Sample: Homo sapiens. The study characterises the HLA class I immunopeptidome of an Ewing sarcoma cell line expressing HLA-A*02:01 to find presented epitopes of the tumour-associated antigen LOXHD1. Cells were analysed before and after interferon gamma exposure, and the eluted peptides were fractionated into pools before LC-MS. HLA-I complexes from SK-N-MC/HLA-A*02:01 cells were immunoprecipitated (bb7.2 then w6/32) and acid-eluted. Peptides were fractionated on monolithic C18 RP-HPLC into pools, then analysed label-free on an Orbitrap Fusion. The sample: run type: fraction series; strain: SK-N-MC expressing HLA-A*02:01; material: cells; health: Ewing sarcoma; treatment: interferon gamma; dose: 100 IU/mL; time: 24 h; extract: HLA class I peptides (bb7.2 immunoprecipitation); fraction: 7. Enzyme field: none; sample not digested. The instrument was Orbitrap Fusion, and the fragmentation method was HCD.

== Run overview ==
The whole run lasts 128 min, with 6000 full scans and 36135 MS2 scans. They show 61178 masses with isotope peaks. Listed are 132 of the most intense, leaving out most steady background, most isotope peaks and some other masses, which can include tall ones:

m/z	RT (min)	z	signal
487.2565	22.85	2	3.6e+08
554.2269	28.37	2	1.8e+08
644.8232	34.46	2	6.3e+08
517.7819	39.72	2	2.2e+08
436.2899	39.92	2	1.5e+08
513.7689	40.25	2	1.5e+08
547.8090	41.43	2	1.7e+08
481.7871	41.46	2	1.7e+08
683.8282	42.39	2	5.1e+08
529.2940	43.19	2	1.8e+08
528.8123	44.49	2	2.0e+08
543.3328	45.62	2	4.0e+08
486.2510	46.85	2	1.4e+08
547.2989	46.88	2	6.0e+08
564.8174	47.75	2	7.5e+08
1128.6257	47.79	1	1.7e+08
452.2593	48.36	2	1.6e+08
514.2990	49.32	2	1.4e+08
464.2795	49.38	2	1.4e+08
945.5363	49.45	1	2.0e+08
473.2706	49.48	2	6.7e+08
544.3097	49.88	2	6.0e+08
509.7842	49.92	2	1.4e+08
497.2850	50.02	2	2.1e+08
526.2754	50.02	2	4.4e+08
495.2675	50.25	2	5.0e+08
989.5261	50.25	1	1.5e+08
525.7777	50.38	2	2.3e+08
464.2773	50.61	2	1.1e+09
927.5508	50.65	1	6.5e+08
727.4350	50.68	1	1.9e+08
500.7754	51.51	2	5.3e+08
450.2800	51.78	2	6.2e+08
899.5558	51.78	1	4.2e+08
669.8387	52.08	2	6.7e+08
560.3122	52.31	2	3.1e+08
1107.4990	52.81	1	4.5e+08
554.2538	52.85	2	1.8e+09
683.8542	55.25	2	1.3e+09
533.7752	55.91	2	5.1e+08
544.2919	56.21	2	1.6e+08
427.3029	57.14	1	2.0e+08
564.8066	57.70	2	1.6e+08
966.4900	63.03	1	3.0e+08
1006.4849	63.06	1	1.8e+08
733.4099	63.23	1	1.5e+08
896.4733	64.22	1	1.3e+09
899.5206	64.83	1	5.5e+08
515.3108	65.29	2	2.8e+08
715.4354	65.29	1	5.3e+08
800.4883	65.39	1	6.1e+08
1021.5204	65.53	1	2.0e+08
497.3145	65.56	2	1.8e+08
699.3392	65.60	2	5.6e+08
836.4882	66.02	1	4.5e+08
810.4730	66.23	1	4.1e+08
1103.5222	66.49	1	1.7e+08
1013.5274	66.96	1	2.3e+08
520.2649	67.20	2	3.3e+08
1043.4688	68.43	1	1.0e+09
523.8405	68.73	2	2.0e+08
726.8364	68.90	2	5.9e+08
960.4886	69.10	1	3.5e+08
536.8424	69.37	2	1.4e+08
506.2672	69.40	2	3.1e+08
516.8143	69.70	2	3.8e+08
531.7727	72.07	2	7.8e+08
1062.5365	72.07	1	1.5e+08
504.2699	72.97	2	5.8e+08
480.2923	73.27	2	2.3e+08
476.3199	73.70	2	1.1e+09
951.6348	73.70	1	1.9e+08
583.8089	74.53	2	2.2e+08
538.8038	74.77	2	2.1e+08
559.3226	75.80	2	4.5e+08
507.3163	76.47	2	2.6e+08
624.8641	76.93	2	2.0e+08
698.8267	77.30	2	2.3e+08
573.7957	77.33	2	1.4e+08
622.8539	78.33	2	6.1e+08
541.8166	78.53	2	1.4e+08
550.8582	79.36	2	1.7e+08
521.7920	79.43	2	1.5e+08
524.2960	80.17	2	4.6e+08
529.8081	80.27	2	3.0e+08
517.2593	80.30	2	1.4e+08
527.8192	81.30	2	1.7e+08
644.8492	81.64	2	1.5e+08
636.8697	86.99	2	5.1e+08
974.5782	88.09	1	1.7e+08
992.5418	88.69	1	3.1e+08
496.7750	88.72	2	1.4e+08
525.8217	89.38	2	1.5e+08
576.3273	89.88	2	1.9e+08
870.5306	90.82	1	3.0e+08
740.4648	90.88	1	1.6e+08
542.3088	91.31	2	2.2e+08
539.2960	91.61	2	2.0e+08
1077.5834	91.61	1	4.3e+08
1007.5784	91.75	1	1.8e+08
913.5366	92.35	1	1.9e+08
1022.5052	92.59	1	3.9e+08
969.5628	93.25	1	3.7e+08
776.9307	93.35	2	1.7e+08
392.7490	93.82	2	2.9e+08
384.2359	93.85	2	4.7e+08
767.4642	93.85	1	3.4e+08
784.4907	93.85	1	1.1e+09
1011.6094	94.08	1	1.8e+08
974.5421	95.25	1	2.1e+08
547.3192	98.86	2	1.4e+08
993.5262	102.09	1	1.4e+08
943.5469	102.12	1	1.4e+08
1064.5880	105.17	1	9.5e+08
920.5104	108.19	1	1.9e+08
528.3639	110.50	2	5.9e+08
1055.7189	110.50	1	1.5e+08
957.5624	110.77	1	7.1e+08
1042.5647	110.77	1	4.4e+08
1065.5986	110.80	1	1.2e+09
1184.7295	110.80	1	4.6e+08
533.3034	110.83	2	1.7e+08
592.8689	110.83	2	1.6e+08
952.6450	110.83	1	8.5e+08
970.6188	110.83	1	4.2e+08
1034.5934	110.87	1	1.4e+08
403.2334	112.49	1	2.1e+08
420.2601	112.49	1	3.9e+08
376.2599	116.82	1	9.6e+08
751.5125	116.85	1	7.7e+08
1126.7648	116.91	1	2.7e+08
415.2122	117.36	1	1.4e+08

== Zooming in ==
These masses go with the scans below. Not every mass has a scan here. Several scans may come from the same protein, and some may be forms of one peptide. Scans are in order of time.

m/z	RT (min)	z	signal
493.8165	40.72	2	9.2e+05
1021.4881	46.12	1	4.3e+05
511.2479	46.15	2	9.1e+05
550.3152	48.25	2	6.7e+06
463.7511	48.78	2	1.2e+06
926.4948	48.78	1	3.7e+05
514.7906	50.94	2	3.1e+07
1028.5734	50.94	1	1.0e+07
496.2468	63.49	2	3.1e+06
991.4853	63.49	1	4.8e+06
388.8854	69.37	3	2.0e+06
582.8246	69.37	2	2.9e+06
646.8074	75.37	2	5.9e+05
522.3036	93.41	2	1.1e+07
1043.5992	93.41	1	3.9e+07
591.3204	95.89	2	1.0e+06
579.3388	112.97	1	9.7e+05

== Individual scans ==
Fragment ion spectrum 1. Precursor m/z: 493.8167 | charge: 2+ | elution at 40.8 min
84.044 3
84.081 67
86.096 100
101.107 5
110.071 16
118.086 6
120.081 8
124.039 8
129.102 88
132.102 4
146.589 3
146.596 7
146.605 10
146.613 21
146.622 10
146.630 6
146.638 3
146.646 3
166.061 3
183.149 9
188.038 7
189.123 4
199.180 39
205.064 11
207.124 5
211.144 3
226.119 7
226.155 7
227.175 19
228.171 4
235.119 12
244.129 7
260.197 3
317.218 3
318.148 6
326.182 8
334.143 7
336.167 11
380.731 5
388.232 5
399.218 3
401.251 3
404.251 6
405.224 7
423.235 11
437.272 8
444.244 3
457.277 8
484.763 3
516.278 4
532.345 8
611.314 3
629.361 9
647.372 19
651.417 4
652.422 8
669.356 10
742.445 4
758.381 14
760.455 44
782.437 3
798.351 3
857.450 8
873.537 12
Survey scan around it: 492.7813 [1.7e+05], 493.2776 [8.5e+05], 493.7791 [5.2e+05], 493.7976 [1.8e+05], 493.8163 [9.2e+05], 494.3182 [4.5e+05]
Fragment assignments: 132.102: y1 +L | 260.197: y2 +K | 317.218: y3 +G | 404.251: y4 +S | 532.345: y5 +K | 647.372: y6 +D | 760.455: y7 +I | 380.731: y7^2 | 873.537: y8 +L | 437.272: y8^2 | 227.175: b2 +IL | 629.361: y6-H2O | 742.445: y7-H2O | 199.180: a2 | 401.251: internal KSGK | 444.244: internal IDKS | 84.081: immonium K-NH3 | 86.096: immonium L/I | 101.107: immonium K
Proposed peptide: ILIDKSGKL (0.99)
Likely also present: KVFSTPHGL (2+, m/z 493.28): 189.123: y2 | 228.171: b2 | 326.182: y3 | 423.235: y4 | 611.314: y6 | 758.381: y7 | 857.450: y8

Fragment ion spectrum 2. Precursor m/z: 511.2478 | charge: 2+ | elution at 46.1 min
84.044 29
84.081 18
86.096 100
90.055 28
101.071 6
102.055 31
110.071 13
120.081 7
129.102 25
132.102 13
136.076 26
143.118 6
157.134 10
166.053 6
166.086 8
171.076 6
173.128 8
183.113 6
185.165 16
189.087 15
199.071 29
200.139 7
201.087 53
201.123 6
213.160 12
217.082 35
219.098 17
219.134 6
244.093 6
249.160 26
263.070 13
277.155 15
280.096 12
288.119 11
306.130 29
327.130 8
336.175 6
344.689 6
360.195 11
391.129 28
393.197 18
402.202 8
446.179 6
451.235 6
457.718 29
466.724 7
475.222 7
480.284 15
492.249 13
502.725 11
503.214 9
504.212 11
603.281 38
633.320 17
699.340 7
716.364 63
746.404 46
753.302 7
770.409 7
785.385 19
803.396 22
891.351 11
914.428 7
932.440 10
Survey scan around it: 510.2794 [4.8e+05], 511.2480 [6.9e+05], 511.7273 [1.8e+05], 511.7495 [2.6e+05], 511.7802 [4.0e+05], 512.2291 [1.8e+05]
Fragment assignments: 90.055: y1 +A | 219.098: y2 +E | 306.130: y3 +S | 213.160: b2 +LV | 360.195: b3 +M[+15.9949] | 475.222: b4 +D | 603.281: b5 +Q | 716.364: b6 +I | 803.396: b7 +S | 932.440: b8 +E | 201.087: y2-H2O | 288.119: y3-H2O | 699.340: b6-NH3 | 785.385: b7-H2O | 914.428: b8-H2O | 185.165: a2 | 173.128: internal IS-CO | 183.113: internal IS-H2O | 189.087: internal SE-CO | 199.071: internal SE-H2O | 201.123: internal IS | 217.082: internal SE | 244.093: internal DQ | 263.070: internal M[+15.9949]D | 391.129: internal M[+15.9949]DQ | 504.212: internal M[+15.9949]DQI | 84.044: immonium E-H2O | 86.096: immonium L/I | 101.071: immonium Q | 102.055: immonium E
Proposed peptide: LVM[+15.9949]DQISEA (0.99)

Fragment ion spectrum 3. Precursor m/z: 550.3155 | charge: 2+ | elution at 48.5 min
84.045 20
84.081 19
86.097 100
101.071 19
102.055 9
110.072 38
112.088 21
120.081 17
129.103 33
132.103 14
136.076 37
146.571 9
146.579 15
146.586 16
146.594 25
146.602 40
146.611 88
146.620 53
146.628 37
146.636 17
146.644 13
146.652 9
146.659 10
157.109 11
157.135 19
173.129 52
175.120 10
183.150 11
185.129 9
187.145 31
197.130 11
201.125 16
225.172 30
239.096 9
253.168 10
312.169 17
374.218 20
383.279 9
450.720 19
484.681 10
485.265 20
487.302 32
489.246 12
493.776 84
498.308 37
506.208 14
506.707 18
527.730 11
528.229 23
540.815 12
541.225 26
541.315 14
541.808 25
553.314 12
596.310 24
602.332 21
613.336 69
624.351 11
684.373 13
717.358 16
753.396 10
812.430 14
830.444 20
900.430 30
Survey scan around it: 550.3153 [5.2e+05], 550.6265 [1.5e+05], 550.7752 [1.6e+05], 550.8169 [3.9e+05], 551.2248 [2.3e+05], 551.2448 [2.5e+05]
Fragment assignments: 132.103: y1 +L | 487.302: y4 +AQR | 602.332: y5 +D | 717.358: y6 +D | 830.444: y7 +L | 383.279: b3 +RLL | 498.308: b4 +D | 613.336: b5 +D | 684.373: b6 +A | 812.430: b7 +Q | 253.168: b2-NH3 | 596.310: b5-NH3 | 541.315: parent-H2O^2 | 541.808: parent-NH3^2 | 84.045: immonium Q-NH3 | 86.097: immonium L/I | 101.071: immonium Q | 112.088: immonium R-NH3
Proposed peptide: RLLDDAQRL (0.99)

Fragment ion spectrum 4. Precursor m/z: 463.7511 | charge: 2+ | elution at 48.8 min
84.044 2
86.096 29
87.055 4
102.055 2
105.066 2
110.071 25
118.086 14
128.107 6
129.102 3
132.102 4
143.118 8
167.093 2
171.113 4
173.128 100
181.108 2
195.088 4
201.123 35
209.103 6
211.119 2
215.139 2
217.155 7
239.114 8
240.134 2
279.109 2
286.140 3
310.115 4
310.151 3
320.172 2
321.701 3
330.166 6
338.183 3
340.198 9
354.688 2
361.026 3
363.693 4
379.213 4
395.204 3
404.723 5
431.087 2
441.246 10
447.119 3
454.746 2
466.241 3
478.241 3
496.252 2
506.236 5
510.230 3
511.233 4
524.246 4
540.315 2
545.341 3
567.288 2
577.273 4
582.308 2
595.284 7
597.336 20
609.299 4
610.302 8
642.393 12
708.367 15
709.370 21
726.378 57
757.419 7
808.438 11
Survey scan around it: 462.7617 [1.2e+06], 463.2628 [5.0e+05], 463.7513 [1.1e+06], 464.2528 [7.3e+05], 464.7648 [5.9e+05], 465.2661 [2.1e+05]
Fragment assignments: 132.102: y1 +L | 340.198: y3 +HA | 441.246: y4 +T | 540.315: y5 +V | 597.336: y6 +G | 726.378: y7 +E | 363.693: y7^2 | 201.123: b2 +SI | 330.166: b3 +E | 708.367: y7-H2O | 354.688: y7-H2O^2 | 173.128: a2 | 454.746: parent-H2O^2 | 181.108: internal HA-CO | 209.103: internal HA | 211.119: internal TH-CO | 239.114: internal TH | 286.140: internal EGV | 310.151: internal THA | 320.172: internal VTH-H2O | 338.183: internal VTH | 395.204: internal GVTH | 84.044: immonium E-H2O | 86.096: immonium L/I | 102.055: immonium E | 110.071: immonium H
Proposed peptide: SIEGVTHAL (0.99)

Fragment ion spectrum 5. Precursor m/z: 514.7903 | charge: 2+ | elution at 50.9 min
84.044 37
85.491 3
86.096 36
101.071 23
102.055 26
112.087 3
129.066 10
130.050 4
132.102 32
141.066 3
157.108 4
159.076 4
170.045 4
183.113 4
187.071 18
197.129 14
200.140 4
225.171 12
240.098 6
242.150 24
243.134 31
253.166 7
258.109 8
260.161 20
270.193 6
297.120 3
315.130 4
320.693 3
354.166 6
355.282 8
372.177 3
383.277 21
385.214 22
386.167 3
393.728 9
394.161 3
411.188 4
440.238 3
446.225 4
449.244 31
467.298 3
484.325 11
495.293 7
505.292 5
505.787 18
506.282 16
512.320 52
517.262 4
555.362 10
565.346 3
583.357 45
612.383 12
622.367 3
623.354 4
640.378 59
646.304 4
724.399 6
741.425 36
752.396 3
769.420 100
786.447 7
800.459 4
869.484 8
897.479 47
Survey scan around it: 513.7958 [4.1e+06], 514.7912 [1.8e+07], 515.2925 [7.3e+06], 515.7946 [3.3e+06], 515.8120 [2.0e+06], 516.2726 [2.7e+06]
Fragment assignments: 132.102: y1 +L | 260.161: y2 +Q | 446.225: y4 +GE | 517.262: y5 +A | 646.304: y6 +E | 270.193: b2 +RL | 383.277: b3 +I | 512.320: b4 +E | 583.357: b5 +A | 640.378: b6 +G | 320.693: b6^2 | 769.420: b7 +E | 385.214: b7^2 | 897.479: b8 +Q | 449.244: b8^2 | 242.150: y2-H2O | 243.134: y2-NH3 | 372.177: y3-NH3 | 253.166: b2-NH3 | 495.293: b4-NH3 | 565.346: b5-H2O | 622.367: b6-H2O | 623.354: b6-NH3 | 752.396: b7-NH3 | 440.238: b8-H2O^2 | 355.282: a3 | 484.325: a4 | 555.362: a5 | 612.383: a6 | 741.425: a7 | 869.484: a8 | 505.787: parent-H2O^2 | 506.282: parent-NH3^2 | 129.066: internal AG | 159.076: internal GE-CO | 187.071: internal GE | 240.098: internal EQ-H2O | 258.109: internal EQ | 297.120: internal GEQ-H2O | 315.130: internal GEQ | 386.167: internal AGEQ | 84.044: immonium E-H2O | 86.096: immonium L/I | 101.071: immonium Q | 102.055: immonium E | 112.087: immonium R-NH3
Proposed peptide: RLIEAGEQL (0.99)

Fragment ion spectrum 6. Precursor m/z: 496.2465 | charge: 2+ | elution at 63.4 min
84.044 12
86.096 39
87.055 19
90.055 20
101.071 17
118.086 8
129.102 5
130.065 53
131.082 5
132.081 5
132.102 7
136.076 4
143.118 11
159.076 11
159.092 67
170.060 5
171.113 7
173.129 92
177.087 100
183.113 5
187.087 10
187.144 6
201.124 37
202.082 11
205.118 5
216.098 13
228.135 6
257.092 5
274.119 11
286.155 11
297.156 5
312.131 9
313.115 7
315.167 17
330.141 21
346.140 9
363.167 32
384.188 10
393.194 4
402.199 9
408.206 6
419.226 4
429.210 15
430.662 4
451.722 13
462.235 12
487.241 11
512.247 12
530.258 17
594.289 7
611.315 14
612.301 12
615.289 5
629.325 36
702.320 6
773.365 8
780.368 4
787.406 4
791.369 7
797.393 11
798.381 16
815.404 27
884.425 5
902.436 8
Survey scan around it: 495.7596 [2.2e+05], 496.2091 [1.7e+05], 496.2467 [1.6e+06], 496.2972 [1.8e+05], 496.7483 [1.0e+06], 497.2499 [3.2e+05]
Fragment assignments: 90.055: y1 +A | 177.087: y2 +S | 363.167: y3 +W | 462.235: y4 +V | 791.369: y7 +NSQ | 201.124: b2 +SL | 315.167: b3 +N | 402.199: b4 +S | 530.258: b5 +Q | 629.325: b6 +V | 815.404: b7 +W | 902.436: b8 +S | 159.076: y2-H2O | 773.365: y7-H2O | 183.113: b2-H2O | 297.156: b3-H2O | 384.188: b4-H2O | 512.247: b5-H2O | 611.315: b6-H2O | 612.301: b6-NH3 | 797.393: b7-H2O | 798.381: b7-NH3 | 884.425: b8-H2O | 173.129: a2 | 787.406: a7 | 487.241: parent-H2O^2 | 202.082: internal NS | 216.098: internal SQ | 228.135: internal LN | 274.119: internal WS | 286.155: internal VW | 312.131: internal NSQ-H2O | 330.141: internal NSQ | 429.210: internal NSQV | 84.044: immonium Q-NH3 | 86.096: immonium L/I | 87.055: immonium N | 101.071: immonium Q | 159.092: immonium W
Proposed peptide: SLNSQVWSA (0.99)

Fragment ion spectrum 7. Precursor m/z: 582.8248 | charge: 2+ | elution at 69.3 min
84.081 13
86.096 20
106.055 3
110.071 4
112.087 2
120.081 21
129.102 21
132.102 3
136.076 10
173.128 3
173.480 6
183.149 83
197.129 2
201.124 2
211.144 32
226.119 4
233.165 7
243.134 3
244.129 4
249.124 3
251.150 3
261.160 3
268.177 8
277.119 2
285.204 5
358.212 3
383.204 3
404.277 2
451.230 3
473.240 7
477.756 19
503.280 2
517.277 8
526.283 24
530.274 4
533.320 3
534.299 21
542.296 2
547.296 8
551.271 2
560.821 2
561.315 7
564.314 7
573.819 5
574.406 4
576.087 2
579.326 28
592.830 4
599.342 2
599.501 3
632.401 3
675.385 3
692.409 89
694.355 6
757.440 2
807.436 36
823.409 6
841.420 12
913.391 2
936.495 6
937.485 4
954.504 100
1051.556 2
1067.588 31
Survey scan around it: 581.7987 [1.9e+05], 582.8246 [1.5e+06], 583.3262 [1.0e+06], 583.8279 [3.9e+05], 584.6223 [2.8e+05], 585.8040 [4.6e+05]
Fragment assignments: 132.102: y1 +I | 564.314: y4 +RFE | 692.409: y5 +K | 807.436: y6 +D | 954.504: y7 +F | 477.756: y7^2 | 1067.588: y8 +L | 534.299: y8^2 | 211.144: b2 +PL | 358.212: b3 +F | 473.240: b4 +D | 757.440: b6 +KR | 517.277: b8^2 +FE | 243.134: y2-H2O | 675.385: y5-NH3 | 936.495: y7-H2O | 937.485: y7-NH3 | 183.149: a2 | 573.819: parent-H2O^2 | 233.165: internal LF-CO | 244.129: internal DK | 249.124: internal FE-CO | 261.160: internal LF | 277.119: internal FE | 285.204: internal KR | 547.296: internal FDKR | 561.315: internal KRFE | 84.081: immonium K-NH3 | 86.096: immonium L/I | 112.087: immonium R-NH3 | 120.081: immonium F
Proposed peptide: PLFDKRFEI (0.99)

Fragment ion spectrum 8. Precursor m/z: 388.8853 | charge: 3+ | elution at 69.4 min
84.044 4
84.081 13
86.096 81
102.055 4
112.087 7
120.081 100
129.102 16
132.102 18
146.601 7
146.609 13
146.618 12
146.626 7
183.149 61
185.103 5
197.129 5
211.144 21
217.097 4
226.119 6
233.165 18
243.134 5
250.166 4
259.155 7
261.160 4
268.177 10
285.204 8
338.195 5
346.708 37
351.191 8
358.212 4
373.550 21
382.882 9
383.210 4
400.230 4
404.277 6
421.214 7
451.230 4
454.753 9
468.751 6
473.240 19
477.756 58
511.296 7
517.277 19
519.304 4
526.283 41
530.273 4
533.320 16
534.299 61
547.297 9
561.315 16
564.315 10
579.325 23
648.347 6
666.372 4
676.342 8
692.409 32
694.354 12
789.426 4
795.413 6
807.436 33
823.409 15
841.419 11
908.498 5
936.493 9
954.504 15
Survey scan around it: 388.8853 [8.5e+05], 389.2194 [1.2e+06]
Same neutral mass as scan 7, at another charge and at about the same time. The peaks in common include scan 7's b8^2, y1, y4, y5, y6, y7, y7^2 and y8^2.
Fragment assignments: 132.102: y1 +I | 564.315: y4 +RFE | 692.409: y5 +K | 346.708: y5^2 | 807.436: y6 +D | 954.504: y7 +F | 477.756: y7^2 | 534.299: y8^2 +L | 211.144: b2 +PL | 358.212: b3 +F | 473.240: b4 +D | 517.277: b8^2 | 243.134: y2-H2O | 338.195: y5-NH3^2 | 789.426: y6-H2O | 936.493: y7-H2O | 468.751: y7-H2O^2 | 183.149: a2 | 382.882: parent-H2O^3 | 383.210: parent-NH3^3 | 233.165: internal LF-CO | 261.160: internal LF | 285.204: internal KR | 400.230: internal DKR | 547.297: internal FDKR | 561.315: internal KRFE | 84.044: immonium E-H2O | 84.081: immonium K-NH3 | 86.096: immonium L/I | 102.055: immonium E | 112.087: immonium R-NH3 | 120.081: immonium F
Proposed peptide: PLFDKRFEI (0.99)

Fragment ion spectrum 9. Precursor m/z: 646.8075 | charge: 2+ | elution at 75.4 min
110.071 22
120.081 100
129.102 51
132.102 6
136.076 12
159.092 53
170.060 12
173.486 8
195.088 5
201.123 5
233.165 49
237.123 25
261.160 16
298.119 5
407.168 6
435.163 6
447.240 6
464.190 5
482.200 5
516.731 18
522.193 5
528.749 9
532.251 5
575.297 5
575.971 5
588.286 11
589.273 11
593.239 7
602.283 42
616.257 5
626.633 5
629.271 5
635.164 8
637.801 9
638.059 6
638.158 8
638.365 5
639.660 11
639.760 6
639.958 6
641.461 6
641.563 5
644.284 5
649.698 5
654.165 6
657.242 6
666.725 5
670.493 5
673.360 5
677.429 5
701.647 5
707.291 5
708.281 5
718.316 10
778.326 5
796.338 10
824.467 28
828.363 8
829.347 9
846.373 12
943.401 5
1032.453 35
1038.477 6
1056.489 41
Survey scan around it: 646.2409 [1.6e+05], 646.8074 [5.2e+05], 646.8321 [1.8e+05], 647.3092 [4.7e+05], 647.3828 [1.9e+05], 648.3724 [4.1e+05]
Fragment assignments: 237.123: y2 +FA | 532.251: y5 +HSA | 589.273: y6 +G | 718.316: y7 +E | 846.373: y8 +Q | 1032.453: y9 +W | 516.731: y9^2 | 261.160: b2 +FL | 447.240: b3 +W | 575.297: b4 +Q | 1056.489: b9 | 528.749: b9^2 | 602.283: b10^2 +F | 828.363: y8-H2O | 829.347: y8-NH3 | 1038.477: b9-H2O | 233.165: a2 | 637.801: parent-H2O^2 | 195.088: internal GH | 110.071: immonium H | 120.081: immonium F | 159.092: immonium W
Proposed peptide: FLWQEGHSAFA (0.99)

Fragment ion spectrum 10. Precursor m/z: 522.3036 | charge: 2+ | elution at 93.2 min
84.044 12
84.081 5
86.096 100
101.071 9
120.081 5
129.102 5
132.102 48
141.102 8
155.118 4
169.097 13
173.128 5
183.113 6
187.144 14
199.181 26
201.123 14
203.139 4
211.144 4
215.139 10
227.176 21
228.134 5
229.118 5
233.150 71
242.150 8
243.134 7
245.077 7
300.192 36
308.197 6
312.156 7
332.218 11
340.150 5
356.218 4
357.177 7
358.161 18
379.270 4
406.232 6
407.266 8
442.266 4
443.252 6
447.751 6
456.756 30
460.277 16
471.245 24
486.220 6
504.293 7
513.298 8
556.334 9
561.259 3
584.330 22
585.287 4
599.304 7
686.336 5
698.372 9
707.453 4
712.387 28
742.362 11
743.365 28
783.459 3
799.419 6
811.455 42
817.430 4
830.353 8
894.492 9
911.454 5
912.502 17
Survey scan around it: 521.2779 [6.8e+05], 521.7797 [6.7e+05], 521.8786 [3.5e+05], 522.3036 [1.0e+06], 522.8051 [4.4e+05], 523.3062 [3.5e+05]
Fragment assignments: 132.102: y1 +L | 233.150: y2 +T | 332.218: y3 +V | 460.277: y4 +Q | 817.430: y7 +EDI | 227.176: b2 +IL | 356.218: b3 +E | 471.245: b4 +D | 584.330: b5 +I | 712.387: b6 +Q | 811.455: b7 +V | 912.502: b8 +T | 215.139: y2-H2O | 442.266: y4-H2O | 443.252: y4-NH3 | 556.334: y5-NH3 | 799.419: y7-H2O | 894.492: b8-H2O | 199.181: a2 | 783.459: a7 | 513.298: parent-H2O^2 | 173.128: internal VT-CO | 183.113: internal VT-H2O | 201.123: internal VT | 228.134: internal QV | 229.118: internal DI | 242.150: internal IQ | 243.134: internal LE | 245.077: internal ED | 340.150: internal LED-H2O | 357.177: internal DIQ | 358.161: internal LED | 486.220: internal EDIQ | 84.044: immonium E-H2O | 86.096: immonium L/I | 101.071: immonium Q
Proposed peptide: ILEDIQVTL (0.99)

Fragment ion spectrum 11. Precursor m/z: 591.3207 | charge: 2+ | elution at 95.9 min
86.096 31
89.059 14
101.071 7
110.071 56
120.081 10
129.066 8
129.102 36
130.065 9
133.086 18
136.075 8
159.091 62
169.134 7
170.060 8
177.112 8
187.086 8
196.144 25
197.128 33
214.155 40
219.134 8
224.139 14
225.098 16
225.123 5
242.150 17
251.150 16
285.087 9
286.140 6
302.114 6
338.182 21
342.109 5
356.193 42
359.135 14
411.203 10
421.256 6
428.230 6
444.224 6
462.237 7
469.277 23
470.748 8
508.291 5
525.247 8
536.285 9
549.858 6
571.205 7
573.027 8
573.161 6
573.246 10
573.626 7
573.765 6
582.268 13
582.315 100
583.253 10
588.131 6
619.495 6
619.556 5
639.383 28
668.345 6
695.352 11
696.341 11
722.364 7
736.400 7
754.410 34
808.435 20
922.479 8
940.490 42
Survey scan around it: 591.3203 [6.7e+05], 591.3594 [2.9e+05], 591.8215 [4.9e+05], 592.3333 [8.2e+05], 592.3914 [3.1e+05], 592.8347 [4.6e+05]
Fragment assignments: 219.134: y2 +SL | 356.193: y3 +H | 469.277: y4 +I | 639.383: y6 +GI | 754.410: y7 +D | 940.490: y8 +W | 470.748: y8^2 | 242.150: b2 +QL | 428.230: b3 +W | 338.182: y3-H2O | 736.400: y7-H2O | 922.479: y8-H2O | 224.139: b2-H2O | 225.123: b2-NH3 | 411.203: b3-NH3 | 525.247: b4-H2O | 582.268: b5-H2O | 583.253: b5-NH3 | 695.352: b6-H2O | 696.341: b6-NH3 | 808.435: b7-H2O | 101.071: a1 | 214.155: a2 | 582.315: parent-H2O^2 | 225.098: internal HS | 251.150: internal IH | 286.140: internal DGI | 302.114: internal WD | 359.135: internal WDG | 421.256: internal GIIH | 86.096: immonium L/I | 110.071: immonium H | 159.091: immonium W
Proposed peptide: QLWDGIIHSL (0.99)

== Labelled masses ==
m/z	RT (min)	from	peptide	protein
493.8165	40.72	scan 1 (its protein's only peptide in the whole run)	ILIDKSGKL	IGSF10 (rests on one peptide)
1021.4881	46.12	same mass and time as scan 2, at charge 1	LVM[+15.9949]DQISEA	SAP130
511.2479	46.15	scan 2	LVM[+15.9949]DQISEA	SAP130
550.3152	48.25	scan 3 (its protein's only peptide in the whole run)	RLLDDAQRL	ZNF419 (or a close relative) (rests on one peptide)
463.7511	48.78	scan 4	SIEGVTHAL	EPRS1
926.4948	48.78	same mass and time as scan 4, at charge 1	SIEGVTHAL	EPRS1
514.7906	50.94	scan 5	RLIEAGEQL	EHMT1
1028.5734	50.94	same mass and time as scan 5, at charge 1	RLIEAGEQL	EHMT1
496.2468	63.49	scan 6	SLNSQVWSA	EHMT1
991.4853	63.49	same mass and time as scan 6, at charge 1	SLNSQVWSA	EHMT1
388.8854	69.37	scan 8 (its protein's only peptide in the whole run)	PLFDKRFEI	NAP1L1 (rests on one peptide)
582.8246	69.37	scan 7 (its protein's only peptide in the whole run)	PLFDKRFEI	NAP1L1 (rests on one peptide)
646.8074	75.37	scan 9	FLWQEGHSAFA	EPRS1
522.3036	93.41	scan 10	ILEDIQVTL	EPRS1
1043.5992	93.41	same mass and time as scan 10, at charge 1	ILEDIQVTL	EPRS1
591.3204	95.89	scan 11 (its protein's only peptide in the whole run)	QLWDGIIHSL	DEPDC4 (rests on one peptide)
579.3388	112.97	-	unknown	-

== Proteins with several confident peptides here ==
- Scans 4, 9 and 10: 3 peptides of Bifunctional glutamate/proline--tRNA ligase (EPRS1, P07814). These scans cover residues 386-394, 1167-1177 and 1404-1412 of its 1512 residues.
- Scans 5 and 6: 2 peptides of Histone-lysine N-methyltransferase EHMT1 (EHMT1, Q9H9B1). These scans cover residues 980-988 and 1230-1238 of its 1298 residues.